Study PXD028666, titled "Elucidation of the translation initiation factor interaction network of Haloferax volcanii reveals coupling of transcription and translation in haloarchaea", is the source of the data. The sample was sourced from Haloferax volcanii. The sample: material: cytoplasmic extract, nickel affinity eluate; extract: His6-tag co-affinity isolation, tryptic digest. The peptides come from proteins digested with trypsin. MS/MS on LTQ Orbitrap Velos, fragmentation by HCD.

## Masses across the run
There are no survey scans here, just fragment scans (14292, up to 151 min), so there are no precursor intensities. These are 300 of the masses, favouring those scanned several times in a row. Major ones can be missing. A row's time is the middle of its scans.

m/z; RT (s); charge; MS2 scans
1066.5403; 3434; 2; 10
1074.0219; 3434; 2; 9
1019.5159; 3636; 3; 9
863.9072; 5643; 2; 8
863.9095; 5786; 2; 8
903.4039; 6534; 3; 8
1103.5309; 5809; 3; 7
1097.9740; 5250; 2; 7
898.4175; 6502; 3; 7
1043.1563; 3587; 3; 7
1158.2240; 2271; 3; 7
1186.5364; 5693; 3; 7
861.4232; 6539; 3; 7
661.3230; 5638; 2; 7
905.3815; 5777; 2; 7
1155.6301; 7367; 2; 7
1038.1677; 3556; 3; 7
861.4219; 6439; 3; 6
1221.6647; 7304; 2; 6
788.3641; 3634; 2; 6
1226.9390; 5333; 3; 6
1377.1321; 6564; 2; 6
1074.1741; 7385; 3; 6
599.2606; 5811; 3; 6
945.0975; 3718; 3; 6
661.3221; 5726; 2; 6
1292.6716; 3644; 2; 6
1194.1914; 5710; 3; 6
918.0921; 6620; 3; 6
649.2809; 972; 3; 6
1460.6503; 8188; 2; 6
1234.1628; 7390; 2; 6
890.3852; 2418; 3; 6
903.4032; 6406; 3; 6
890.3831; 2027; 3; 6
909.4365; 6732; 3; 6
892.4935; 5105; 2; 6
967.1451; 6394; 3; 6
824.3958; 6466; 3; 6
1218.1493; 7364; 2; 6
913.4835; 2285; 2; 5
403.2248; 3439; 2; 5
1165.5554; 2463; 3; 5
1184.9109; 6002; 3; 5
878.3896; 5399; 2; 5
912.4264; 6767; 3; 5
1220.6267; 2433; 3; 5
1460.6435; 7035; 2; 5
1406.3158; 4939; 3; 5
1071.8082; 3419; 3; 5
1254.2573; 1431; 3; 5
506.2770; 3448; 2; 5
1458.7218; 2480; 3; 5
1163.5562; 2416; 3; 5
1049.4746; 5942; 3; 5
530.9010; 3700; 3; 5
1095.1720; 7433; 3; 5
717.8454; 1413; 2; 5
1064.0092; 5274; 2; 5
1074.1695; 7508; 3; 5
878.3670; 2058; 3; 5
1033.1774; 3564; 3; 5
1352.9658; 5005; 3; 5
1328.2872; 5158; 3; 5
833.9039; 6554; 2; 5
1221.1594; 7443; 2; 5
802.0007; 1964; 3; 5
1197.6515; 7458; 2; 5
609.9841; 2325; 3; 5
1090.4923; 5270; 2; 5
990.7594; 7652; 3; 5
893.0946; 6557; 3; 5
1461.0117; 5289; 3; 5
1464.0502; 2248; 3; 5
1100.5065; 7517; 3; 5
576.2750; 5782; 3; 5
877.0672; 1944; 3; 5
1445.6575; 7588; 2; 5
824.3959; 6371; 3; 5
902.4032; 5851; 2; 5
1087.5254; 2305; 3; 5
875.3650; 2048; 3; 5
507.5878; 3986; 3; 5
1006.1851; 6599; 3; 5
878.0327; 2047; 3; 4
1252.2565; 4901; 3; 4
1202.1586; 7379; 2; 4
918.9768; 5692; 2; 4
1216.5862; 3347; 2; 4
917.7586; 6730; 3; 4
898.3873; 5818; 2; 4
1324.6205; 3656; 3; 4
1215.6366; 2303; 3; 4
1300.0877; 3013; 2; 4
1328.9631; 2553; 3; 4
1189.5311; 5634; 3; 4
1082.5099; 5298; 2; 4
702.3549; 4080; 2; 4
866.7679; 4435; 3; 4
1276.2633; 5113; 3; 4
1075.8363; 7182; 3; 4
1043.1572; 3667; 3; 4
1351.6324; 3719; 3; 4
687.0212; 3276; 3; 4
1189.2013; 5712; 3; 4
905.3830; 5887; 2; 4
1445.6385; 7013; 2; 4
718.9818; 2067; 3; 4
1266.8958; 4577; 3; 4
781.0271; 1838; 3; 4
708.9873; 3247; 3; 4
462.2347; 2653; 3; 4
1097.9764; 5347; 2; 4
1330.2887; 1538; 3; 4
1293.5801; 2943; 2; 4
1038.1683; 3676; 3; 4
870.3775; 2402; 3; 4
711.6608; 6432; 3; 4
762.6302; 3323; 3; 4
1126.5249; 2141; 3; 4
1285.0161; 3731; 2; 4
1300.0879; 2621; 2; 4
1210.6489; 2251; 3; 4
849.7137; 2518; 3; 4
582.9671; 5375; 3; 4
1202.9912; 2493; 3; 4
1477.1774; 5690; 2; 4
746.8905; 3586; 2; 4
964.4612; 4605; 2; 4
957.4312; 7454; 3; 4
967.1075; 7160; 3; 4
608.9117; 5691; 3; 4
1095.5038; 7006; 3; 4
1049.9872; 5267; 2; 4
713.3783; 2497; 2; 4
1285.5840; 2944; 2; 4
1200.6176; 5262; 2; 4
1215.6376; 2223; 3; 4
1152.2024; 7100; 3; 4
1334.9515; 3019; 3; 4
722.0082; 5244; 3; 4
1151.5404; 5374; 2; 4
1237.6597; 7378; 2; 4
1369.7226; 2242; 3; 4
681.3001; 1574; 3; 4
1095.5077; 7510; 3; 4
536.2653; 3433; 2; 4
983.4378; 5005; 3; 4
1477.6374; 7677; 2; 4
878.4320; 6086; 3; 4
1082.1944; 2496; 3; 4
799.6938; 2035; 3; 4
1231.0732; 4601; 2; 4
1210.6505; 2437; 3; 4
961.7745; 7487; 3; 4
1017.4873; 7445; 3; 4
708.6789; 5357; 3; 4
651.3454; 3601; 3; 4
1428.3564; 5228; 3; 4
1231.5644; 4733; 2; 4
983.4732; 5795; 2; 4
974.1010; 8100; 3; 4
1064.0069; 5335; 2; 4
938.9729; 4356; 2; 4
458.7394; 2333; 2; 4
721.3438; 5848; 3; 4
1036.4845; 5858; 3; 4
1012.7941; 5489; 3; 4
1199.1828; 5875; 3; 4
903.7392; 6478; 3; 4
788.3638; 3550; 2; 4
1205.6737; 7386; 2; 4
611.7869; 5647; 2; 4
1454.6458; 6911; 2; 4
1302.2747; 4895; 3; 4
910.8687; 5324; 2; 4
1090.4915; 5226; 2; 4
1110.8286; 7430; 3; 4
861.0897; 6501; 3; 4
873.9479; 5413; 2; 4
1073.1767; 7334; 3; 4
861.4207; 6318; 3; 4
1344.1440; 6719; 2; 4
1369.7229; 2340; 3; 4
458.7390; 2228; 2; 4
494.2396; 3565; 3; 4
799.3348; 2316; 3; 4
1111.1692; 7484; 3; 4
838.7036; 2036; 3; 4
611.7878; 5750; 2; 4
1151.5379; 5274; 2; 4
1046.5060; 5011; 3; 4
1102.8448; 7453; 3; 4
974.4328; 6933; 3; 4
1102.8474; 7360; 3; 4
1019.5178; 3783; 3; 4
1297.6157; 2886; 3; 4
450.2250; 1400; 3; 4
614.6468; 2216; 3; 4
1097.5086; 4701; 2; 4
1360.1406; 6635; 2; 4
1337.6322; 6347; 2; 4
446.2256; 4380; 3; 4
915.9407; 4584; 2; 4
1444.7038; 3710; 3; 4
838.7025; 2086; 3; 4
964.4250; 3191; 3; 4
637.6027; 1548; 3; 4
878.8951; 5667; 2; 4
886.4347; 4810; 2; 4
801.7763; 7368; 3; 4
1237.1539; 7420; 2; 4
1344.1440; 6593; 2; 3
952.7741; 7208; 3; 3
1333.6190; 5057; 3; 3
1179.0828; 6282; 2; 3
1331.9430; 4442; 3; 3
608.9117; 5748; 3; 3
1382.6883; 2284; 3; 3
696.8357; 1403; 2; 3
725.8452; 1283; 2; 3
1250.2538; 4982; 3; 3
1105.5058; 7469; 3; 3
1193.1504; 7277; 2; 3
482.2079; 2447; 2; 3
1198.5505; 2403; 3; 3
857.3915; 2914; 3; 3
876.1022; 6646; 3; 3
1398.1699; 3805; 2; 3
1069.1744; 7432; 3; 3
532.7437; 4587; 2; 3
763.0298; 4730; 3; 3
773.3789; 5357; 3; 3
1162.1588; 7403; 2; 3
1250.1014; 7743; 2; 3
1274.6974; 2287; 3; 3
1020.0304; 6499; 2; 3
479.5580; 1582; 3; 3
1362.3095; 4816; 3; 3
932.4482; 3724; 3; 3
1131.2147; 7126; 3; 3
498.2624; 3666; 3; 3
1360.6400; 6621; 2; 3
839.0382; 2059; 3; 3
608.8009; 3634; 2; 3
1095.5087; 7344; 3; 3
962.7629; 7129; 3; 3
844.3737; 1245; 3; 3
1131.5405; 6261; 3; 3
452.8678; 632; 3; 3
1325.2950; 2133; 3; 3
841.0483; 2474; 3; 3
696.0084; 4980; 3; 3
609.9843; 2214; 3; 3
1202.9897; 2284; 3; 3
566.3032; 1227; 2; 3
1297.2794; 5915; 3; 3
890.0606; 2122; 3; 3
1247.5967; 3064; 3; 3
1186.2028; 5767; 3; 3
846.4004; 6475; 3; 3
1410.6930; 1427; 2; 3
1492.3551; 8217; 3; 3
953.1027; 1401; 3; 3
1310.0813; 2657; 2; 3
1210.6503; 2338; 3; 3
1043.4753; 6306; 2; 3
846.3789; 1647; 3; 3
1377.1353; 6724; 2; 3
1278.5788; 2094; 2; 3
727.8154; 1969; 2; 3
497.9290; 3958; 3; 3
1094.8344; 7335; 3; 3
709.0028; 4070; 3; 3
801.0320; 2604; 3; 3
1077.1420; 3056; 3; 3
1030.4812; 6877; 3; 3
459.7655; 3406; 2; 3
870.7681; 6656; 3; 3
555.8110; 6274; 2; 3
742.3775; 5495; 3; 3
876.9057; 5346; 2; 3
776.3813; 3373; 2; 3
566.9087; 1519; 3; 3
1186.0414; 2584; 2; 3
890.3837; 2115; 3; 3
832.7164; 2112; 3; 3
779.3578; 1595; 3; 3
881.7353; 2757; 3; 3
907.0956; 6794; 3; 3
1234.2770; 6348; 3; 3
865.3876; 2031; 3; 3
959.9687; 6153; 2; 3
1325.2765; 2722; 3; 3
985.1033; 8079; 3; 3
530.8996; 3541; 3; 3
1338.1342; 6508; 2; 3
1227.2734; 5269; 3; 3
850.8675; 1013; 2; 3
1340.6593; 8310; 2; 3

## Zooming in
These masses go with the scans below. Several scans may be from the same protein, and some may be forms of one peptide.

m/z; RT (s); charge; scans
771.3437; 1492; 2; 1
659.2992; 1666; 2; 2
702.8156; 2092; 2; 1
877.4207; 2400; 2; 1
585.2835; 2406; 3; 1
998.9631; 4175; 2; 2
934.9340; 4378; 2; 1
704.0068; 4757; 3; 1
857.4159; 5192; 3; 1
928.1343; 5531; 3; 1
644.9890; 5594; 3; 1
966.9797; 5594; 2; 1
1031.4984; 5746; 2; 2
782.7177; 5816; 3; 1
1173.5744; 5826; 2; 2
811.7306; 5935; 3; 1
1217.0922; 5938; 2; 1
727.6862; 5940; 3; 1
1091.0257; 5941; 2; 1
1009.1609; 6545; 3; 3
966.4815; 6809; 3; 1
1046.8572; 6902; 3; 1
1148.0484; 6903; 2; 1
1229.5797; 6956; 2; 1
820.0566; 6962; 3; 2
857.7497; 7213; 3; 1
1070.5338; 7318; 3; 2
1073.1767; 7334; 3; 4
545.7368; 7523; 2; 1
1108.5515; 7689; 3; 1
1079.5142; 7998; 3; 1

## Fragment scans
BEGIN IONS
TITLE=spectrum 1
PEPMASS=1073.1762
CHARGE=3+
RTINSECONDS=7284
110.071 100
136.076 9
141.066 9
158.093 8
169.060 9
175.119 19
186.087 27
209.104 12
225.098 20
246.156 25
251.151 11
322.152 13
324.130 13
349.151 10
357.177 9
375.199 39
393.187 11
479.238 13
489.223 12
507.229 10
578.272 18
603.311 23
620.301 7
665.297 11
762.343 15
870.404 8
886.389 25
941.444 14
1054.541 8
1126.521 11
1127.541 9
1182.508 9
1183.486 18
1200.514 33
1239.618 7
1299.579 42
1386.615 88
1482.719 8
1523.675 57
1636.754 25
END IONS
Fragment matches:
175.119  y1
246.156  y2
375.199  y3
603.311  y5
886.389  y8
1200.514  y11
1299.579  y12
1386.615  y13
1523.675  y14
762.343  y14(2+)
1636.754  y15
186.087  b2
507.229  b5
578.272  b6
665.297  b7
941.444  b9
1126.521  b11
1239.618  b12
1182.508  y11-18
1183.486  y11-17
169.060  b2-17
489.223  b5-18
158.093  a2
479.238  a5
209.104  int(HA)
225.098  int(SH)
251.151  int(LH)
322.152  int(PSH)
349.151  int(YNA)
357.177  int(LQD)
393.187  int(PSHA)
110.071  immonium H
136.076  immonium Y
Top hit: ANPSHASLYNALQDVLHSVQGEADD(-h2o)LDEAR (45%); alternatively ANPSHASLYNALQDVLHSVQGEAD(-h2o)DLDEAR (45%)
Same sequence; the site is what is uncertain.

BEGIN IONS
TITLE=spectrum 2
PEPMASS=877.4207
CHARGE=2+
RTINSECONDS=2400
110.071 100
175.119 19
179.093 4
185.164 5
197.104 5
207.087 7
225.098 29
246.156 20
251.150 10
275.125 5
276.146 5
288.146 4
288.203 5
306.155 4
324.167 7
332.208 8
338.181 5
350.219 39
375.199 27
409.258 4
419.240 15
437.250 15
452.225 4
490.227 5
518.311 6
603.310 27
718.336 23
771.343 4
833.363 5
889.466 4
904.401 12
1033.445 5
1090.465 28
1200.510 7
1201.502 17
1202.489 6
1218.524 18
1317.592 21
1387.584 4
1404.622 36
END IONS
Fragment matches:
175.119  y1
246.156  y2
375.199  y3
490.227  y4
603.310  y5
718.336  y6
833.363  y7
904.401  y8
1033.445  y9
1090.465  y10
1218.524  y11
1317.592  y12
1404.622  y13
771.343  y14(2+)
350.219  b3
437.250  b4
1200.510  y11-18
1201.502  y11-17
332.208  b3-18
419.240  b4-18
518.311  b5-18
185.164  a2
409.258  a4
197.104  int(HS-28)
207.087  int(HS-18)
225.098  int(HS)
251.150  int(LH)
306.155  int(HSV-18)
324.167  int(HSV)
338.181  int(LHS)
452.225  int(HSVQ)
110.071  immonium H
Top hit: VLHSVQGEADDLDEAR (99%)

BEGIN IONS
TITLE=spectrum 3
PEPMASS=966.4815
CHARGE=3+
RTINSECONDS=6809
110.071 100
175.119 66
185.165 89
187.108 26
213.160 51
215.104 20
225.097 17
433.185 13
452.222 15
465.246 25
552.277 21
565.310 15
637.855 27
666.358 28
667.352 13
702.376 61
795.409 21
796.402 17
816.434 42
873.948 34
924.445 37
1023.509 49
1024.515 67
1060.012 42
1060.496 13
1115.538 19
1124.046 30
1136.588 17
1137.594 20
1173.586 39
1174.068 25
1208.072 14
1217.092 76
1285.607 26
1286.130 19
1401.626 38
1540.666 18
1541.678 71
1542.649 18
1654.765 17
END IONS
Fragment matches:
175.119  y1
637.855  y11(2+)
702.376  y12(2+)
816.434  y14(2+)
873.948  y15(2+)
1060.012  y19(2+)
1124.046  y20(2+)
1173.586  y21(2+)
1217.092  y22(2+)
1285.607  y23(2+)
215.104  b2
465.246  b4
552.277  b5
1115.538  y20-17(2+)
1208.072  y22-18(2+)
187.108  a2
185.165  int(VL-28)
213.160  int(VL)
225.097  int(HS)
452.222  int(HSVQ)
110.071  immonium H
Top hit: DVLHSVQGEADDLDEARELTLSTIDR (90%)

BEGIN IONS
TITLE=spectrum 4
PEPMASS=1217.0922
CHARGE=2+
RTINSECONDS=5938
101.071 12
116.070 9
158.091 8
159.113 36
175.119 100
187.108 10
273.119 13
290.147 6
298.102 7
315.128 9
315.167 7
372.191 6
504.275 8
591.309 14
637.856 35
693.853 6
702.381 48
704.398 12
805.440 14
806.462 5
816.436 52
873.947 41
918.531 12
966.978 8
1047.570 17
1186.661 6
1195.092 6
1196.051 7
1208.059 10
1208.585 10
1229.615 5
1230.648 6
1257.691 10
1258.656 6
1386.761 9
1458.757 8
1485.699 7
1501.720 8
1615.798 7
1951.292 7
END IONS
Compared with scan 3, the neutral mass is about 464.25 Da lighter. Shared peaks include scan 3's y1, y11(2+), y12(2+), y14(2+) and y15(2+).
Fragment matches:
175.119  y1
290.147  y2
504.275  y4
591.309  y5
704.398  y6
805.440  y7
918.531  y8
1047.570  y9
637.856  y11(2+)
702.381  y12(2+)
816.436  y14(2+)
873.947  y15(2+)
966.978  y17(2+)
187.108  b2
315.167  b3
372.191  b4
158.091  y1-17
273.119  y2-17
1186.661  y10-17
1257.691  y11-17
693.853  y12-17(2+)
159.113  a2
1208.585  precursor-17(2+)
315.128  int(QGE)
101.071  immonium Q
Top hit: SVQGEADDLDEARELTLSTIDR (99%)

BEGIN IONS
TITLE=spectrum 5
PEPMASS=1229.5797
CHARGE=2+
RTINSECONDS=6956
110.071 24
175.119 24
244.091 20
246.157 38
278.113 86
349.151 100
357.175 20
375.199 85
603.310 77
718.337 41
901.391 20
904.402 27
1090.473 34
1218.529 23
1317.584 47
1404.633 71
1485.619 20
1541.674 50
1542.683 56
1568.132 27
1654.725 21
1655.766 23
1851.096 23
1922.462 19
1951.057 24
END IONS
Compared with scan 2, this peptide measures about 704.32 Da heavier. Shared peaks include that scan's y3, y5, y6, y8, y10, y11, y12 and y13.
Fragment matches:
175.119  y1
246.157  y2
375.199  y3
603.310  y5
718.337  y6
904.402  y8
1090.473  y10
1218.529  y11
1317.584  y12
1404.633  y13
1541.674  y14
278.113  b2
349.151  b3
244.091  int(QD)
357.175  int(LQD)
110.071  immonium H
1542.683  y14 iso1
Top hit: YNALQDVLHSVQGEADDLDEAR (99%)

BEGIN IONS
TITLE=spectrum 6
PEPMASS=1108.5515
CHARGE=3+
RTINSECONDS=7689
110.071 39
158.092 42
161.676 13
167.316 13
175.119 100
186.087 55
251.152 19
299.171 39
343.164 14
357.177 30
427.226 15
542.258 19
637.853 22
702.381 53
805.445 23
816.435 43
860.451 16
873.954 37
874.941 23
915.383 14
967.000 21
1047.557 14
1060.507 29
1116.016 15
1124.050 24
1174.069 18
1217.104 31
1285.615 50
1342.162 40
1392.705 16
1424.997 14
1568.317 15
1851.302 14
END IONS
Compared with scan 3, the neutral mass is about 426.21 Da heavier. Shared peaks include that scan's y1, y11(2+), y12(2+), y14(2+), y15(2+), y20(2+), y22(2+) and y23(2+).
Fragment matches:
175.119  y1
805.445  y7
1047.557  y9
637.853  y11(2+)
702.381  y12(2+)
816.435  y14(2+)
873.954  y15(2+)
1124.050  y20(2+)
1217.104  y22(2+)
1285.615  y23(2+)
1342.162  y24(2+)
186.087  b2
299.171  b3
427.226  b4
542.258  b5
158.092  a2
251.152  int(LH)
343.164  int(QDV)
357.177  int(LQD)
110.071  immonium H
Top hit: NALQDVLHSVQGEADDLDEARELTLSTIDR (99%)

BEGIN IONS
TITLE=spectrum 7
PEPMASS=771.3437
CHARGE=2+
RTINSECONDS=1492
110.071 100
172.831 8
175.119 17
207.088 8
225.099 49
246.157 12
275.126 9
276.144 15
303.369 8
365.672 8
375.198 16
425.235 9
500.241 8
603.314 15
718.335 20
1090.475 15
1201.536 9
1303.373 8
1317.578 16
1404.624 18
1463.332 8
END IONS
Compared with scan 2, the neutral mass is about 212.15 Da lighter. Recurring here: scan 2's y1, y2, y3, y5, y6, y10, y12 and y13. Shifted by that mass: that scan's b4 to 225.099 (b2 here).
Fragment matches:
175.119  y1
246.157  y2
375.198  y3
603.314  y5
718.335  y6
1090.475  y10
1317.578  y12
1404.624  y13
225.099  b2
207.088  b2-18
110.071  immonium H
Top hit: HSVQGEADDLDEAR (99%)

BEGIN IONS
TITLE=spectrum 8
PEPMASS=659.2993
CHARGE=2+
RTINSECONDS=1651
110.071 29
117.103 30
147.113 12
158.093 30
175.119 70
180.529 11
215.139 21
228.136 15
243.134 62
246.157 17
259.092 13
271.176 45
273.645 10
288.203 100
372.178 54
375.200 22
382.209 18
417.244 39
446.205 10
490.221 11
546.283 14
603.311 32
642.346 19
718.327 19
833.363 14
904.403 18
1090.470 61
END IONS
Relative to scan 7, the neutral mass is about 224.09 Da lighter. Recurring here: that scan's y1, y2, y3, y5 and y10.
Fragment matches:
175.119  y1
246.157  y2
375.200  y3
490.221  y4
603.311  y5
833.363  y7
904.403  y8
1090.470  y10
228.136  b2
158.093  y1-17
Top hit: VQGEADDLDEAR (99%)

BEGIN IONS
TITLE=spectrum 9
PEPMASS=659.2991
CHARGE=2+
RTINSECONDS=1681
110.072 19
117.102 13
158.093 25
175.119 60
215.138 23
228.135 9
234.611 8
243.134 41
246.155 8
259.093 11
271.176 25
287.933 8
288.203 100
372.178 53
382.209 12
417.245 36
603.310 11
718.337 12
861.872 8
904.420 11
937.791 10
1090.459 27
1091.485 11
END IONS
Same precursor as scan 8 and at about the same time. Shared peaks include that scan's b2, y1, y2, y5 and y10.
Fragment matches:
175.119  y1
246.155  y2
603.310  y5
718.337  y6
1090.459  y10
228.135  b2
158.093  y1-17
Top hit: VQGEADDLDEAR (85%)

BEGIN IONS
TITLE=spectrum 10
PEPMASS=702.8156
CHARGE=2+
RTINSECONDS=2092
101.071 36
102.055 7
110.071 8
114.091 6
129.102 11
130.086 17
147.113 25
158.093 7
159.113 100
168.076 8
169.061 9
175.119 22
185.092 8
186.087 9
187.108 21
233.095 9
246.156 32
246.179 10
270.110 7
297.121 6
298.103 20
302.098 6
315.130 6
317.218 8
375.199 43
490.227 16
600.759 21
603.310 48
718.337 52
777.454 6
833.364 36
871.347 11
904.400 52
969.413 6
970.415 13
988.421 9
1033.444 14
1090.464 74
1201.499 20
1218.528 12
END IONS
Relative to scan 8, the neutral mass is about 87.03 Da heavier. Shared peaks include that scan's y1, y2, y3, y4, y5, y7, y8 and y10.
Fragment matches:
175.119  y1
246.156  y2
375.199  y3
490.227  y4
603.310  y5
718.337  y6
833.364  y7
904.400  y8
1033.444  y9
1090.464  y10
1218.528  y11
187.108  b2
158.093  y1-17
1201.499  y11-17
600.759  y11-18(2+)
159.113  a2
186.087  int(QG)
297.121  int(QGE-18)
302.098  int(ADD)
315.130  int(QGE)
101.071  immonium Q
102.055  immonium E
Top hit: SVQGEADDLDEAR (99%)

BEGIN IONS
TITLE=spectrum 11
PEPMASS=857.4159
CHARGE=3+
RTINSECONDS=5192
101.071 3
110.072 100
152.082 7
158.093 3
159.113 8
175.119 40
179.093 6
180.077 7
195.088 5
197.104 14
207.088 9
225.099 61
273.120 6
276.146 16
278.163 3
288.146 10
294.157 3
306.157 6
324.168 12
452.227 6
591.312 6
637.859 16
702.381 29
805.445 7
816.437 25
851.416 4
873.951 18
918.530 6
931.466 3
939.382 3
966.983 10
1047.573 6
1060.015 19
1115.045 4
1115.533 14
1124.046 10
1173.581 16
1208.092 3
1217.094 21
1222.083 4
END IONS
Compared with scan 4, the neutral mass is about 137.06 Da heavier. The peaks in common include scan 4's y7, y8, y9, y11(2+), y12(2+), y14(2+), y15(2+) and y17(2+). Moved by the same mass: that scan's b2 to 324.168 (b3 here), b3 to 452.227 (b4 here).
Fragment matches:
175.119  y1
591.312  y5
805.445  y7
918.530  y8
1047.573  y9
637.859  y11(2+)
702.381  y12(2+)
816.437  y14(2+)
873.951  y15(2+)
931.466  y16(2+)
966.983  y17(2+)
1060.015  y19(2+)
1124.046  y20(2+)
1173.581  y21(2+)
1217.094  y22(2+)
225.099  b2
324.168  b3
452.227  b4
939.382  b9
158.093  y1-17
273.120  y2-17
1115.045  y20-18(2+)
1115.533  y20-17(2+)
1208.092  y22-18(2+)
207.088  b2-18
306.157  b3-18
197.104  a2
851.416  precursor-18(3+)
101.071  immonium Q
110.072  immonium H
Top hit: HSVQGEADDLDEARELTLSTIDR (99%)

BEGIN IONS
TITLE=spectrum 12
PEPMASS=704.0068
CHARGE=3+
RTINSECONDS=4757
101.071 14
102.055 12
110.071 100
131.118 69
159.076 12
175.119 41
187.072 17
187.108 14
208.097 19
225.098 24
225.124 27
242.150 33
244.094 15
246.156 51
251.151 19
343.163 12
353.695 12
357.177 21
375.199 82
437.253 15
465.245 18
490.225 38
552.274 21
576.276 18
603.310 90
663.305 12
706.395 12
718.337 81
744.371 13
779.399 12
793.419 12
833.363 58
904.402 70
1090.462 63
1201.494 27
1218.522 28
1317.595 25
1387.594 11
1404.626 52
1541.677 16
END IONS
Against scan 5, this peptide measures about 348.15 Da lighter. Shared peaks include scan 5's y5, y6, y8, y10, y11, y12, y13 and y14.
Fragment matches:
175.119  y1
246.156  y2
375.199  y3
490.225  y4
603.310  y5
718.337  y6
833.363  y7
904.402  y8
1090.462  y10
1218.522  y11
1317.595  y12
1404.626  y13
1541.677  y14
242.150  b2
357.177  b3
706.395  b6
353.695  b6(2+)
793.419  b7
1201.494  y11-17
1387.594  y13-17
225.124  b2-17
159.076  int(GE-28)
187.072  int(GE)
187.108  int(SV)
225.098  int(HS)
244.094  int(QD)
251.151  int(LH)
343.163  int(QDV)
437.253  int(VLHS)
465.245  int(DVLH)
101.071  immonium Q
102.055  immonium E
110.071  immonium H
Top hit: LQDVLHSVQGEADDLDEAR (99%)

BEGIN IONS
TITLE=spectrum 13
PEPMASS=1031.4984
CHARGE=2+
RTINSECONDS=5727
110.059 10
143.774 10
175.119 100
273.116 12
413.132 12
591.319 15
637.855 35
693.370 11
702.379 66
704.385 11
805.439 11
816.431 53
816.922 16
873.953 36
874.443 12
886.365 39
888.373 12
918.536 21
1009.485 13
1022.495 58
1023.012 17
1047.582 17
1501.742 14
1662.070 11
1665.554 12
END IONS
Against scan 4, this peptide measures about 371.19 Da lighter. Recurring here: scan 4's y6, y7, y8, y9, y11(2+), y12(2+), y14(2+) and y15(2+).
Fragment matches:
175.119  y1
591.319  y5
704.385  y6
805.439  y7
918.536  y8
1047.582  y9
637.855  y11(2+)
702.379  y12(2+)
816.431  y14(2+)
873.953  y15(2+)
273.116  y2-17
693.370  y12-18(2+)
1501.742  y13-17
413.132  b4-18
1022.495  precursor-18(2+)
Top hit: EADDLDEARELTLSTIDR (99%)

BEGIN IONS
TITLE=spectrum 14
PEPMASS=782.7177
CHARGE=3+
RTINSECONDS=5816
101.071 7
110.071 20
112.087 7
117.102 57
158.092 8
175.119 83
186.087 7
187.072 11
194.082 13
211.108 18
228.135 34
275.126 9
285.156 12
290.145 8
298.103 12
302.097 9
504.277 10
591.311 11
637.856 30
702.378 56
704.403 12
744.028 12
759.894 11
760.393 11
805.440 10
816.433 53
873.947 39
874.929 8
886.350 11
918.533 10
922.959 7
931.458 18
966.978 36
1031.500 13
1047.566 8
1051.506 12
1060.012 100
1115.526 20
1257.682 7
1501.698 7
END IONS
Relative to scan 4, the neutral mass is about 87.04 Da lighter. Recurring here: that scan's y7, y8, y9, y11(2+), y12(2+), y14(2+), y15(2+) and y17(2+). Moved by the same mass: scan 4's b3 to 228.135 (b2 here), b4 to 285.156 (b3 here).
Fragment matches:
175.119  y1
290.145  y2
504.277  y4
591.311  y5
805.440  y7
918.533  y8
1047.566  y9
637.856  y11(2+)
702.378  y12(2+)
759.894  y13(2+)
816.433  y14(2+)
873.947  y15(2+)
931.458  y16(2+)
966.978  y17(2+)
1031.500  y18(2+)
1060.012  y19(2+)
228.135  b2
285.156  b3
158.092  y1-17
1257.682  y11-17
1051.506  y19-17(2+)
1115.526  y20-17(2+)
211.108  b2-17
186.087  int(QG)
187.072  int(GE)
302.097  int(ADD)
101.071  immonium Q
112.087  immonium R-17
760.393  y13(2+) iso1
Top hit: VQGEADDLDEARELTLSTIDR (99%)

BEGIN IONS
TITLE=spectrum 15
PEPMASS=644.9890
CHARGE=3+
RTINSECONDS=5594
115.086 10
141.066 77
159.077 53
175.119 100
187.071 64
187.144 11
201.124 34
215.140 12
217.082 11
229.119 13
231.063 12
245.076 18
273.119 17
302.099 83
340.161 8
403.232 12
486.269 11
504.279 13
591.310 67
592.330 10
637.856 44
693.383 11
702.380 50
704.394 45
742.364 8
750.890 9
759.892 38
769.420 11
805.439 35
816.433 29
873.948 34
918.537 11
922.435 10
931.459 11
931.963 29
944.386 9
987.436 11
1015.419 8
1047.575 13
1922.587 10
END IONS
Relative to scan 13, this peptide measures about 129.04 Da lighter. The peaks in common include that scan's y6, y7, y8, y9, y11(2+), y12(2+), y14(2+) and y15(2+).
Fragment matches:
175.119  y1
403.232  y3
504.279  y4
591.310  y5
704.394  y6
805.439  y7
918.537  y8
1047.575  y9
637.856  y11(2+)
702.380  y12(2+)
759.892  y13(2+)
816.433  y14(2+)
873.948  y15(2+)
931.459  y16(2+)
187.071  b2
302.099  b3
273.119  y2-17
486.269  y4-18
750.890  y13-18(2+)
159.077  a2
187.144  int(LT-28)
201.124  int(LS)
215.140  int(LT)
217.082  int(DE-28)
229.119  int(DL)
231.063  int(DD)
245.076  int(DE)
Top hit: ADDLDEARELTLSTIDR (99%)

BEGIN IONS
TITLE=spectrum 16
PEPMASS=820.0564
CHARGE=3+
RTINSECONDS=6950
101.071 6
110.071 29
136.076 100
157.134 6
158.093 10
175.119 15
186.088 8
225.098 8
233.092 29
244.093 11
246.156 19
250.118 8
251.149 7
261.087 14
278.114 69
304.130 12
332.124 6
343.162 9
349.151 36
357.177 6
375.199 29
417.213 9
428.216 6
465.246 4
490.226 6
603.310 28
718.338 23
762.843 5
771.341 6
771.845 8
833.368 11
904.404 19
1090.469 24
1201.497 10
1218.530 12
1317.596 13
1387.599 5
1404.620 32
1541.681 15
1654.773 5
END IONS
The same neutral mass as scan 5, at another charge and at about the same time. Shared peaks include that scan's y5, y6, y8, y10, y11, y12, y13 and y14.
Fragment matches:
175.119  y1
246.156  y2
375.199  y3
490.226  y4
603.310  y5
718.338  y6
833.368  y7
904.404  y8
1090.469  y10
1218.530  y11
1317.596  y12
1404.620  y13
1541.681  y14
771.341  y14(2+)
1654.773  y15
278.114  b2
349.151  b3
158.093  y1-17
1201.497  y11-17
1387.599  y13-17
762.843  y14-17(2+)
261.087  b2-17
332.124  b3-17
250.118  a2
186.088  int(NA)
225.098  int(HS)
244.093  int(QD)
251.149  int(LH)
343.162  int(QDV)
357.177  int(LQD)
428.216  int(ALQD)
465.246  int(DVLH)
101.071  immonium Q
110.071  immonium H
136.076  immonium Y
771.845  y14(2+) iso1
Top hit: YNALQDVLHSVQGEADDLDEAR (99%)

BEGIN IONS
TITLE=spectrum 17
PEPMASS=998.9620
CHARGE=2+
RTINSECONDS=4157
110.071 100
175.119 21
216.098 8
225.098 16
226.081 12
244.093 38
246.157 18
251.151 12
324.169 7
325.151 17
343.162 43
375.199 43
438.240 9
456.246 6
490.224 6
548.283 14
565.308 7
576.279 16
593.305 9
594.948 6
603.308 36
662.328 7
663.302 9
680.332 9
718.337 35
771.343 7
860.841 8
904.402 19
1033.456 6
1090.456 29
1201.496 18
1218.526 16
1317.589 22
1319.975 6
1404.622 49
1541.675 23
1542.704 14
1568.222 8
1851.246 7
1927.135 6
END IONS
Against scan 12, the neutral mass is about 113.09 Da lighter. The peaks in common include scan 12's y5, y6, y8, y10, y11, y12, y13 and y14. Shifted by that mass: scan 12's b3 to 244.093 (b2 here), b6 to 593.305 (b5 here), b7 to 680.332 (b6 here).
Fragment matches:
175.119  y1
246.157  y2
375.199  y3
490.224  y4
603.308  y5
718.337  y6
904.402  y8
1033.456  y9
1090.456  y10
1218.526  y11
1317.589  y12
1404.622  y13
1541.675  y14
771.343  y14(2+)
244.093  b2
343.162  b3
456.246  b4
593.305  b5
680.332  b6
1201.496  y11-17
226.081  b2-18
325.151  b3-18
438.240  b4-18
576.279  b5-17
662.328  b6-18
216.098  a2
565.308  a5
225.098  int(HS)
251.151  int(LH)
324.169  int(HSV)
110.071  immonium H
Top hit: QDVLHSVQGEADDLDEAR (99%)

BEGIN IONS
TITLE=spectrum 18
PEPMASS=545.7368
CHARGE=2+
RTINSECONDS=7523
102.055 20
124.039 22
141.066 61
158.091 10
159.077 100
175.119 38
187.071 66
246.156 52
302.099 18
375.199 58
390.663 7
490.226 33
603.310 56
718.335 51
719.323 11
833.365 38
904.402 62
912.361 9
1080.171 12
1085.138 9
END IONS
Compared with scan 9, this peptide measures about 227.12 Da lighter. Shared peaks include scan 9's y1, y2, y5 and y6.
Fragment matches:
175.119  y1
246.156  y2
375.199  y3
490.226  y4
603.310  y5
718.335  y6
833.365  y7
904.402  y8
187.071  b2
158.091  y1-17
159.077  a2
302.099  int(ADD)
102.055  immonium E
Top hit: GEADDLDEAR (99%)

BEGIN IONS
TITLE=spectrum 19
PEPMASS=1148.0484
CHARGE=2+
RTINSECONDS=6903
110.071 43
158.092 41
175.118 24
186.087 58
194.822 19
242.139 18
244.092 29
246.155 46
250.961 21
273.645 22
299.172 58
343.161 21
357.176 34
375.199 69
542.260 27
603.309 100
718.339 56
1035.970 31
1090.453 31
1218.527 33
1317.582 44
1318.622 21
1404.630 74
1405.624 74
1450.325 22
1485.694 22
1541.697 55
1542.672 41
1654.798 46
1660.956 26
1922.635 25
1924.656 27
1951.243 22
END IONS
Against scan 5, this peptide measures about 163.06 Da lighter. The peaks in common include scan 5's y3, y5, y6, y10, y11, y12, y13 and y14. Shifted by that mass: that scan's b3 to 186.087 (b2 here).
Fragment matches:
175.118  y1
246.155  y2
375.199  y3
603.309  y5
718.339  y6
1090.453  y10
1218.527  y11
1317.582  y12
1404.630  y13
1541.697  y14
1654.798  y15
186.087  b2
299.172  b3
542.260  b5
158.092  a2
244.092  int(QD)
343.161  int(QDV)
357.176  int(LQD)
110.071  immonium H
1405.624  y13 iso1
Top hit: NALQDVLHSVQGEADDLDEAR (99%)

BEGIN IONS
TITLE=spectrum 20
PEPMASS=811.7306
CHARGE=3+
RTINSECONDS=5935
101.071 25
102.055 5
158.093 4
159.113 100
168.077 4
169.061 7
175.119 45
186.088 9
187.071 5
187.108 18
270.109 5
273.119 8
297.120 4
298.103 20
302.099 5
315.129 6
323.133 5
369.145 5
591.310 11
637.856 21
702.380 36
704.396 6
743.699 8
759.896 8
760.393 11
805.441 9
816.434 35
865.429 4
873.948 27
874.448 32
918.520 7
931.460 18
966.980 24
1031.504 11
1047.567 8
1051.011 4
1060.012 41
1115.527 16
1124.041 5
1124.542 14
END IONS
Same neutral mass as scan 4, in a different charge state and at about the same time. Recurring here: that scan's y7, y8, y9, y11(2+), y12(2+), y14(2+), y15(2+) and y17(2+).
Fragment matches:
175.119  y1
591.310  y5
704.396  y6
805.441  y7
918.520  y8
1047.567  y9
637.856  y11(2+)
702.380  y12(2+)
759.896  y13(2+)
816.434  y14(2+)
873.948  y15(2+)
931.460  y16(2+)
966.980  y17(2+)
1031.504  y18(2+)
1060.012  y19(2+)
1124.041  y20(2+)
187.108  b2
158.093  y1-17
273.119  y2-17
865.429  y15-17(2+)
1051.011  y19-18(2+)
1115.527  y20-17(2+)
159.113  a2
169.061  int(GE-18)
186.088  int(QG)
187.071  int(GE)
297.120  int(QGE-18)
302.099  int(ADD)
315.129  int(QGE)
101.071  immonium Q
102.055  immonium E
760.393  y13(2+) iso1
874.448  y15(2+) iso1
Top hit: SVQGEADDLDEARELTLSTIDR (99%)

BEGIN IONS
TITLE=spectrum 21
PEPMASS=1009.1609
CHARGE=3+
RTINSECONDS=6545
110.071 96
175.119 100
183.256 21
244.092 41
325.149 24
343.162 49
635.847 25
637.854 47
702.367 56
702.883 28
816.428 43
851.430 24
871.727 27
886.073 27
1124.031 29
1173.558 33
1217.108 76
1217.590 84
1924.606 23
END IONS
Relative to scan 3, the neutral mass is about 128.04 Da heavier. The peaks in common include that scan's y1, y11(2+), y12(2+), y14(2+), y20(2+) and y22(2+).
Fragment matches:
175.119  y1
637.854  y11(2+)
702.367  y12(2+)
816.428  y14(2+)
1124.031  y20(2+)
1173.558  y21(2+)
1217.108  y22(2+)
244.092  b2
343.162  b3
325.149  b3-18
110.071  immonium H
Top hit: QDVLHSVQGEADDLDEARELTLSTIDR (90%)

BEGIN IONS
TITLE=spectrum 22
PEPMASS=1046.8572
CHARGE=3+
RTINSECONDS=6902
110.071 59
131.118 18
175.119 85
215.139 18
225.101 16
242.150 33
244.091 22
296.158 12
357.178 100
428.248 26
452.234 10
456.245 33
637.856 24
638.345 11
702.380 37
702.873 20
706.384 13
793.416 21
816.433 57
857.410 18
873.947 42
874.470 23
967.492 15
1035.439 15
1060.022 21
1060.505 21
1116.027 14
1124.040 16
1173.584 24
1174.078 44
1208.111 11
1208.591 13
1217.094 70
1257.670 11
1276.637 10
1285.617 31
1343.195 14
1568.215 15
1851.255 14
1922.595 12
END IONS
Compared with scan 21, this peptide measures about 113.09 Da heavier. Shared peaks include that scan's y1, y11(2+), y12(2+), y14(2+), y20(2+), y21(2+) and y22(2+). Moved by the same mass: scan 21's b2 to 357.178 (b3 here), b3 to 456.245 (b4 here).
Fragment matches:
175.119  y1
296.158  y5(2+)
637.856  y11(2+)
702.380  y12(2+)
816.433  y14(2+)
873.947  y15(2+)
1060.022  y19(2+)
1124.040  y20(2+)
1173.584  y21(2+)
1217.094  y22(2+)
1285.617  y23(2+)
242.150  b2
357.178  b3
456.245  b4
706.384  b6
793.416  b7
1257.670  y11-17
1208.591  y22-17(2+)
874.470  b8-18
428.248  a4
215.139  int(LT)
225.101  int(HS)
244.091  int(QD)
110.071  immonium H
1174.078  y21(2+) iso1
Top hit: LQDVLHSVQGEADDLDEARELTLSTIDR (99%)

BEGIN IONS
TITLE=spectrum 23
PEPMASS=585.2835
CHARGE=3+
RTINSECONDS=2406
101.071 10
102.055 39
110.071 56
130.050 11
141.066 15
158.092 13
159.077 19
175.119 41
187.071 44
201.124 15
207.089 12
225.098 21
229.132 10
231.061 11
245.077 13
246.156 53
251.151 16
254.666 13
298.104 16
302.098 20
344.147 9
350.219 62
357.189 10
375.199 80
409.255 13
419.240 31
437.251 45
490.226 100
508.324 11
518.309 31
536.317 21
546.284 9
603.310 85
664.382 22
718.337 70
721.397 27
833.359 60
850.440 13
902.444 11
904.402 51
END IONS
The same neutral mass as scan 2, at another charge and at about the same time. The peaks in common include scan 2's y1, y2, y3, y4, y5, y6, y7 and y8.
Fragment matches:
175.119  y1
246.156  y2
375.199  y3
490.226  y4
603.310  y5
718.337  y6
833.359  y7
904.402  y8
350.219  b3
437.251  b4
536.317  b5
664.382  b6
721.397  b7
850.440  b8
158.092  y1-17
229.132  y2-17
357.189  y3-18
419.240  b4-18
518.309  b5-18
409.255  a4
508.324  a5
159.077  int(GE-28)
187.071  int(GE)
207.089  int(HS-18)
225.098  int(HS)
231.061  int(DD)
245.077  int(DE)
251.151  int(LH)
302.098  int(ADD)
344.147  int(DDL)
101.071  immonium Q
102.055  immonium E
110.071  immonium H
Top hit: VLHSVQGEADDLDEAR (99%)

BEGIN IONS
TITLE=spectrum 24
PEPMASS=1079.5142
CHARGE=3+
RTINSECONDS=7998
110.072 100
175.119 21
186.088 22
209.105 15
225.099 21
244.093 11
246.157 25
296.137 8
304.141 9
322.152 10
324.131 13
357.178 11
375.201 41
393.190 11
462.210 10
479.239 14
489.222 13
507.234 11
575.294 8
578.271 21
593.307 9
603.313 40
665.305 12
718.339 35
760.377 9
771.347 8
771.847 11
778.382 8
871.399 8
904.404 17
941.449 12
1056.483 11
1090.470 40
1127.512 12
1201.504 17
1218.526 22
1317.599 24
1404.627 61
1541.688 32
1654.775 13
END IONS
Compared with scan 16, the neutral mass is about 778.37 Da heavier. Shared peaks include scan 16's y8, y10, y11, y12, y13, y14, y14(2+) and y15. Shifted by that mass: scan 16's b2 to 1056.483 (b10 here), b3 to 1127.512 (b11 here).
Fragment matches:
175.119  y1
246.157  y2
375.201  y3
603.313  y5
718.339  y6
904.404  y8
1090.470  y10
1218.526  y11
1317.599  y12
1404.627  y13
1541.688  y14
771.347  y14(2+)
1654.775  y15
186.088  b2
507.234  b5
578.271  b6
665.305  b7
778.382  b8
941.449  b9
1056.483  b10
1127.512  b11
1201.504  y11-17
489.222  b5-18
760.377  b8-18
479.239  a5
209.105  int(HA)
225.099  int(SH)
244.093  int(QD)
296.137  int(SHA)
304.141  int(PSH-18)
322.152  int(PSH)
357.178  int(LQD)
393.190  int(PSHA)
593.307  int(PSHASL)
110.072  immonium H
771.847  y14(2+) iso1
Top hit: ANPSHASLYN(deam)ALQDVLHSVQGEADDLDEAR (55%); alternatively ANPSHASLYNALQDVLHSVQGEADDLDEAR via the M+1 peak (30%)
A deamidated peptide is hard to tell from a heavier isotope of the unmodified one.

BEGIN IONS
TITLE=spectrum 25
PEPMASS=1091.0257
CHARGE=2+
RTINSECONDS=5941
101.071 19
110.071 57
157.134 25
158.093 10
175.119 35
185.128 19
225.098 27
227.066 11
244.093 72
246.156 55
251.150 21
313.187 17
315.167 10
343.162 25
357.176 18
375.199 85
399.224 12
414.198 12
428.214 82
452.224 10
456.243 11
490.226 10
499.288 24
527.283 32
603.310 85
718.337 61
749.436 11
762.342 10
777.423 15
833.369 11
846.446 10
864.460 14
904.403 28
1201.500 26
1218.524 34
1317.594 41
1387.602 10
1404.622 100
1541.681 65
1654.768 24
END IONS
Against scan 12, the neutral mass is about 71.04 Da heavier. Shared peaks include that scan's y5, y6, y7, y8, y11, y12, y13 and y14. Moved by the same mass: that scan's b2 to 313.187 (b3 here), b3 to 428.214 (b4 here), b6 to 777.423 (b7 here), b7 to 864.460 (b8 here).
Fragment matches:
175.119  y1
246.156  y2
375.199  y3
490.226  y4
603.310  y5
718.337  y6
833.369  y7
904.403  y8
1218.524  y11
1317.594  y12
1404.622  y13
1541.681  y14
1654.768  y15
185.128  b2
313.187  b3
428.214  b4
527.283  b5
777.423  b7
864.460  b8
158.093  y1-17
1201.500  y11-17
1387.602  y13-17
762.342  y14-18(2+)
846.446  b8-18
157.134  a2
499.288  a5
749.436  a7
225.098  int(HS)
244.093  int(QD)
251.150  int(LH)
315.167  int(SVQ)
343.162  int(QDV)
357.176  int(LQD)
414.198  int(VQGE)
452.224  int(HSVQ)
456.243  int(LQDV)
101.071  immonium Q
110.071  immonium H
Top hit: ALQDVLHSVQGEADDLDEAR (99%)

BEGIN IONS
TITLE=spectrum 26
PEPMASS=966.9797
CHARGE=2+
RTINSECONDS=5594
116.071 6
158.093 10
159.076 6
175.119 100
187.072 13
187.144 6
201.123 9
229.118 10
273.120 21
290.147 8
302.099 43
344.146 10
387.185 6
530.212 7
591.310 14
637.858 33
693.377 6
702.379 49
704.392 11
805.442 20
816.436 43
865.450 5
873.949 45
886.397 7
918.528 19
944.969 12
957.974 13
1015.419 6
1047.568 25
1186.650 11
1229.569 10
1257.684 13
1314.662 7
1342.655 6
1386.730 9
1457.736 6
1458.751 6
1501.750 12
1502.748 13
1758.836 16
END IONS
The same neutral mass as scan 15, in a different charge state and at about the same time. Recurring here: that scan's y6, y7, y8, y9, y11(2+), y12(2+), y14(2+) and y15(2+).
Fragment matches:
175.119  y1
290.147  y2
591.310  y5
704.392  y6
805.442  y7
918.528  y8
1047.568  y9
637.858  y11(2+)
702.379  y12(2+)
816.436  y14(2+)
873.949  y15(2+)
187.072  b2
302.099  b3
530.212  b5
886.397  b8
1229.569  b11
1342.655  b12
1758.836  b16
158.093  y1-17
273.120  y2-17
1186.650  y10-17
1257.684  y11-17
1386.730  y12-17
693.377  y12-18(2+)
1501.750  y13-17
159.076  a2
1314.662  a12
957.974  precursor-18(2+)
201.123  int(LS)
229.118  int(DL)
344.146  int(DDL)
1502.748  y13-17 iso1
Top hit: ADDLDEARELTLSTIDR (99%)

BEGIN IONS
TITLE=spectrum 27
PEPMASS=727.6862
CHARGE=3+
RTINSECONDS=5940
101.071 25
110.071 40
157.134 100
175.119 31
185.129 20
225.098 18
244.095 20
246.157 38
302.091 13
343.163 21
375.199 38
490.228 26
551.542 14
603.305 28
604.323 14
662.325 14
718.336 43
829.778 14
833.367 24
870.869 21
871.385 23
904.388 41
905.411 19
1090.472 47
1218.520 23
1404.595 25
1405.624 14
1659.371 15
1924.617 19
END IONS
Same neutral mass as scan 25, at another charge and at about the same time. Recurring here: that scan's y2, y3, y4, y5, y6, y7, y8 and y11.
Fragment matches:
175.119  y1
246.157  y2
375.199  y3
490.228  y4
603.305  y5
718.336  y6
833.367  y7
904.388  y8
1090.472  y10
1218.520  y11
185.129  b2
157.134  a2
225.098  int(HS)
244.095  int(QD)
343.163  int(QDV)
101.071  immonium Q
110.071  immonium H
Top hit: ALQDVLHSVQGEADDLDEAR (99%)

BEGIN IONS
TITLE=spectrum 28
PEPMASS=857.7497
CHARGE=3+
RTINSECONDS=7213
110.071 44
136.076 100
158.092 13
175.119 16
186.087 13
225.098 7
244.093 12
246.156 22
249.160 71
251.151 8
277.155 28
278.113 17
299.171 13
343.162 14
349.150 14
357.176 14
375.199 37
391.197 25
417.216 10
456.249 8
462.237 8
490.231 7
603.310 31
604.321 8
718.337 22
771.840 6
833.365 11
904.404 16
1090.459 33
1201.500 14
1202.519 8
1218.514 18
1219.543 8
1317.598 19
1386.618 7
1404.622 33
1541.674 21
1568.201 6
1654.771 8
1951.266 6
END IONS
Against scan 16, this peptide measures about 113.08 Da heavier. Shared peaks include that scan's y7, y8, y10, y11, y12, y13, y14 and y15. Moved by the same mass: scan 16's b2 to 391.197 (b3 here), b3 to 462.237 (b4 here).
Fragment matches:
175.119  y1
246.156  y2
375.199  y3
490.231  y4
603.310  y5
718.337  y6
833.365  y7
904.404  y8
1090.459  y10
1218.514  y11
1317.598  y12
1404.622  y13
1541.674  y14
1654.771  y15
277.155  b2
391.197  b3
462.237  b4
158.092  y1-17
1201.500  y11-17
1386.618  y13-18
249.160  a2
186.087  int(NA)
225.098  int(HS)
244.093  int(QD)
251.151  int(LH)
278.113  int(YN)
299.171  int(NAL)
343.162  int(QDV)
349.150  int(YNA)
357.176  int(LQD)
456.249  int(LQDV)
110.071  immonium H
136.076  immonium Y
Top hit: LYNALQDVLHSVQGEADDLDEAR (99%)

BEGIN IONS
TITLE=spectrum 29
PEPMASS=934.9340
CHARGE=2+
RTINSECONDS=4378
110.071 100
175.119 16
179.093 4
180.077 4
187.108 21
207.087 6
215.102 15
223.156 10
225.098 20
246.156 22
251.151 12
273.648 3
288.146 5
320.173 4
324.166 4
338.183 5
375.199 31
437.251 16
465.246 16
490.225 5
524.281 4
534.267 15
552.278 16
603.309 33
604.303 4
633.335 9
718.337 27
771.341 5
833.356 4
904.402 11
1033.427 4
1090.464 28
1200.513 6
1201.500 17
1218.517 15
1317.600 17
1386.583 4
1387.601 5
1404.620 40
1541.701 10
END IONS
Against scan 23, this peptide measures about 115.02 Da heavier. Shared peaks include scan 23's y1, y2, y3, y4, y5, y6, y7 and y8. Moved by the same mass: that scan's b3 to 465.246 (b4 here), b4 to 552.278 (b5 here).
Fragment matches:
175.119  y1
246.156  y2
375.199  y3
490.225  y4
603.309  y5
718.337  y6
833.356  y7
904.402  y8
1090.464  y10
1218.517  y11
1317.600  y12
1404.620  y13
771.341  y14(2+)
215.102  b2
465.246  b4
552.278  b5
1200.513  y11-18
1201.500  y11-17
1387.601  y13-17
534.267  b5-18
633.335  b6-18
187.108  a2
437.251  a4
524.281  a5
207.087  int(HS-18)
223.156  int(LH-28)
225.098  int(HS)
251.151  int(LH)
320.173  int(LHS-18)
324.166  int(HSV)
338.183  int(LHS)
110.071  immonium H
Top hit: DVLHSVQGEADDLDEAR (99%)

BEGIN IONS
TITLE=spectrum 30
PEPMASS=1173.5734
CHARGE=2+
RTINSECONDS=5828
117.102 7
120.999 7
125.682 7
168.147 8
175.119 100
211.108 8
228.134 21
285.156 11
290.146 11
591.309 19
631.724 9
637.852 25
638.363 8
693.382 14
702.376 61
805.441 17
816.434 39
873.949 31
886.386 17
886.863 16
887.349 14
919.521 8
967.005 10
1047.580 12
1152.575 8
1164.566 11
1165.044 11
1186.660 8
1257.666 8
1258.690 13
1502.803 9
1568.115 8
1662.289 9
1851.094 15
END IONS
The same neutral mass as scan 14, at another charge and at about the same time. The peaks in common include scan 14's y1, y2, y5, y7, y11(2+), y12(2+), y14(2+) and y15(2+).
Fragment matches:
175.119  y1
290.146  y2
591.309  y5
805.441  y7
637.852  y11(2+)
702.376  y12(2+)
816.434  y14(2+)
873.949  y15(2+)
228.134  b2
285.156  b3
211.108  b2-17
1164.566  precursor-18(2+)
Top hit: VQGEADDLDEARELTLSTIDR (99%)

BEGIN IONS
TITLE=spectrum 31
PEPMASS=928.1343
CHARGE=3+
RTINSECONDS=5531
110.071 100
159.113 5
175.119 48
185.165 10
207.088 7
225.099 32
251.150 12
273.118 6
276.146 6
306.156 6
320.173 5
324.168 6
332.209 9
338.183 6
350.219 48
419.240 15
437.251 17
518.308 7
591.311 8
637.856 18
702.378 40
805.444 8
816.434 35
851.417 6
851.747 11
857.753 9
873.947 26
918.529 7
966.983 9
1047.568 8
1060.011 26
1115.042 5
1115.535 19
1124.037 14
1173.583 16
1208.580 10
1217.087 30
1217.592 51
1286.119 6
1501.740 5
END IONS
Against scan 3, this peptide measures about 115.04 Da lighter. Recurring here: that scan's y11(2+), y12(2+), y14(2+), y15(2+), y19(2+), y20(2+), y21(2+) and y22(2+).
Fragment matches:
175.119  y1
591.311  y5
805.444  y7
918.529  y8
1047.568  y9
637.856  y11(2+)
702.378  y12(2+)
816.434  y14(2+)
873.947  y15(2+)
966.983  y17(2+)
1060.011  y19(2+)
1124.037  y20(2+)
1173.583  y21(2+)
1217.087  y22(2+)
350.219  b3
437.251  b4
273.118  y2-17
1501.740  y13-17
1115.042  y20-18(2+)
1115.535  y20-17(2+)
1208.580  y22-17(2+)
332.209  b3-18
419.240  b4-18
518.308  b5-18
185.165  a2
207.088  int(HS-18)
225.099  int(HS)
251.150  int(LH)
306.156  int(HSV-18)
320.173  int(LHS-18)
324.168  int(HSV)
338.183  int(LHS)
110.071  immonium H
1217.592  y22(2+) iso1
Top hit: VLHSVQGEADDLDEARELTLSTIDR (99%)

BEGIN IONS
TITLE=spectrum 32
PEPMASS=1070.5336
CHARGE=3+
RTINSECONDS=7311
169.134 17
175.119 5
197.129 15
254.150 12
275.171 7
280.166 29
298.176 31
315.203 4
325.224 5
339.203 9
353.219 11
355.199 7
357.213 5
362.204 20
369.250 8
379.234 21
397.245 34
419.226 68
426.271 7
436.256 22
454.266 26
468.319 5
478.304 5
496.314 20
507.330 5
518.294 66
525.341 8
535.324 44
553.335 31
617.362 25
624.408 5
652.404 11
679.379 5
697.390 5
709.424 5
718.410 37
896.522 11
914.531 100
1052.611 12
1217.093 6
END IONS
Fragment matches:
175.119  y1
1217.093  y22(2+)
Top hit: ALQDVLHSVQGEADDLDEARELTLSTIDR (45%)

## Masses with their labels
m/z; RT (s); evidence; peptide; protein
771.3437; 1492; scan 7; HSVQGEADDLDEAR; Translation initiation factor eIF-2B (A0A6C0UW22)
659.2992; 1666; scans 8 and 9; VQGEADDLDEAR; Translation initiation factor eIF-2B (A0A6C0UW22)
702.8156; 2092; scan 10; SVQGEADDLDEAR; Translation initiation factor eIF-2B (A0A6C0UW22)
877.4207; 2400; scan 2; VLHSVQGEADDLDEAR; Translation initiation factor eIF-2B (A0A6C0UW22)
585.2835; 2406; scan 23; VLHSVQGEADDLDEAR; Translation initiation factor eIF-2B (A0A6C0UW22)
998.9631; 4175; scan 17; QDVLHSVQGEADDLDEAR; Translation initiation factor eIF-2B (A0A6C0UW22)
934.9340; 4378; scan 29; DVLHSVQGEADDLDEAR; Translation initiation factor eIF-2B (A0A6C0UW22)
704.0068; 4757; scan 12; LQDVLHSVQGEADDLDEAR; Translation initiation factor eIF-2B (A0A6C0UW22)
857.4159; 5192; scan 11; HSVQGEADDLDEARELTLSTIDR; Translation initiation factor eIF-2B (A0A6C0UW22)
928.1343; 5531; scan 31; VLHSVQGEADDLDEARELTLSTIDR; Translation initiation factor eIF-2B (A0A6C0UW22)
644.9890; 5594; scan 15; ADDLDEARELTLSTIDR; Translation initiation factor eIF-2B (A0A6C0UW22)
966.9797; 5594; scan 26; ADDLDEARELTLSTIDR; Translation initiation factor eIF-2B (A0A6C0UW22)
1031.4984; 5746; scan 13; EADDLDEARELTLSTIDR; Translation initiation factor eIF-2B (A0A6C0UW22)
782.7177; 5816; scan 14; VQGEADDLDEARELTLSTIDR; Translation initiation factor eIF-2B (A0A6C0UW22)
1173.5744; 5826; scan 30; VQGEADDLDEARELTLSTIDR; Translation initiation factor eIF-2B (A0A6C0UW22)
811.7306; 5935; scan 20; SVQGEADDLDEARELTLSTIDR; Translation initiation factor eIF-2B (A0A6C0UW22)
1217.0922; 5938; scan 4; SVQGEADDLDEARELTLSTIDR; Translation initiation factor eIF-2B (A0A6C0UW22)
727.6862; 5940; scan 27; ALQDVLHSVQGEADDLDEAR; Translation initiation factor eIF-2B (A0A6C0UW22)
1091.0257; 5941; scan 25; ALQDVLHSVQGEADDLDEAR; Translation initiation factor eIF-2B (A0A6C0UW22)
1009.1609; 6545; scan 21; QDVLHSVQGEADDLDEARELTLSTIDR; Translation initiation factor eIF-2B (A0A6C0UW22)
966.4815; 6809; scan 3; DVLHSVQGEADDLDEARELTLSTIDR; Translation initiation factor eIF-2B (A0A6C0UW22)
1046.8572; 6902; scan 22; LQDVLHSVQGEADDLDEARELTLSTIDR; Translation initiation factor eIF-2B (A0A6C0UW22)
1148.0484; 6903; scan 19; NALQDVLHSVQGEADDLDEAR; Translation initiation factor eIF-2B (A0A6C0UW22)
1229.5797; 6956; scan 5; YNALQDVLHSVQGEADDLDEAR; Translation initiation factor eIF-2B (A0A6C0UW22)
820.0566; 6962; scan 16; YNALQDVLHSVQGEADDLDEAR; Translation initiation factor eIF-2B (A0A6C0UW22)
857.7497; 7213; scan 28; LYNALQDVLHSVQGEADDLDEAR; Translation initiation factor eIF-2B (A0A6C0UW22)
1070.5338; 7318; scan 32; ALQDVLHSVQGEADDLDEARELTLSTIDR (only a guess); Translation initiation factor eIF-2B (A0A6C0UW22), if the peptide is right
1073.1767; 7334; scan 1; ANPSHASLYNALQDVLHSVQGEADD(-h2o)LDEAR (site uncertain); Translation initiation factor eIF-2B (A0A6C0UW22)
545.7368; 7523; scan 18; GEADDLDEAR; Translation initiation factor eIF-2B (A0A6C0UW22)
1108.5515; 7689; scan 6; NALQDVLHSVQGEADDLDEARELTLSTIDR; Translation initiation factor eIF-2B (A0A6C0UW22)
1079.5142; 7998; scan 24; ANPSHASLYN(deam)ALQDVLHSVQGEADDLDEAR (uncertain); Translation initiation factor eIF-2B (A0A6C0UW22)

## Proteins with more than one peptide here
- Scans 1, 2, 3, 4, 5, 6, 7, 8, 9, 10, 11, 12, 13, 14, 15, 16, 17, 18, 19, 20, 21, 22, 23, 24, 25, 26, 27, 28, 29, 30 and 31: 23 peptides of Translation initiation factor eIF-2B (FQA18_04565, A0A6C0UW22). These scans cover residues 56-94 of its 282 residues. Scan 32 may belong here too.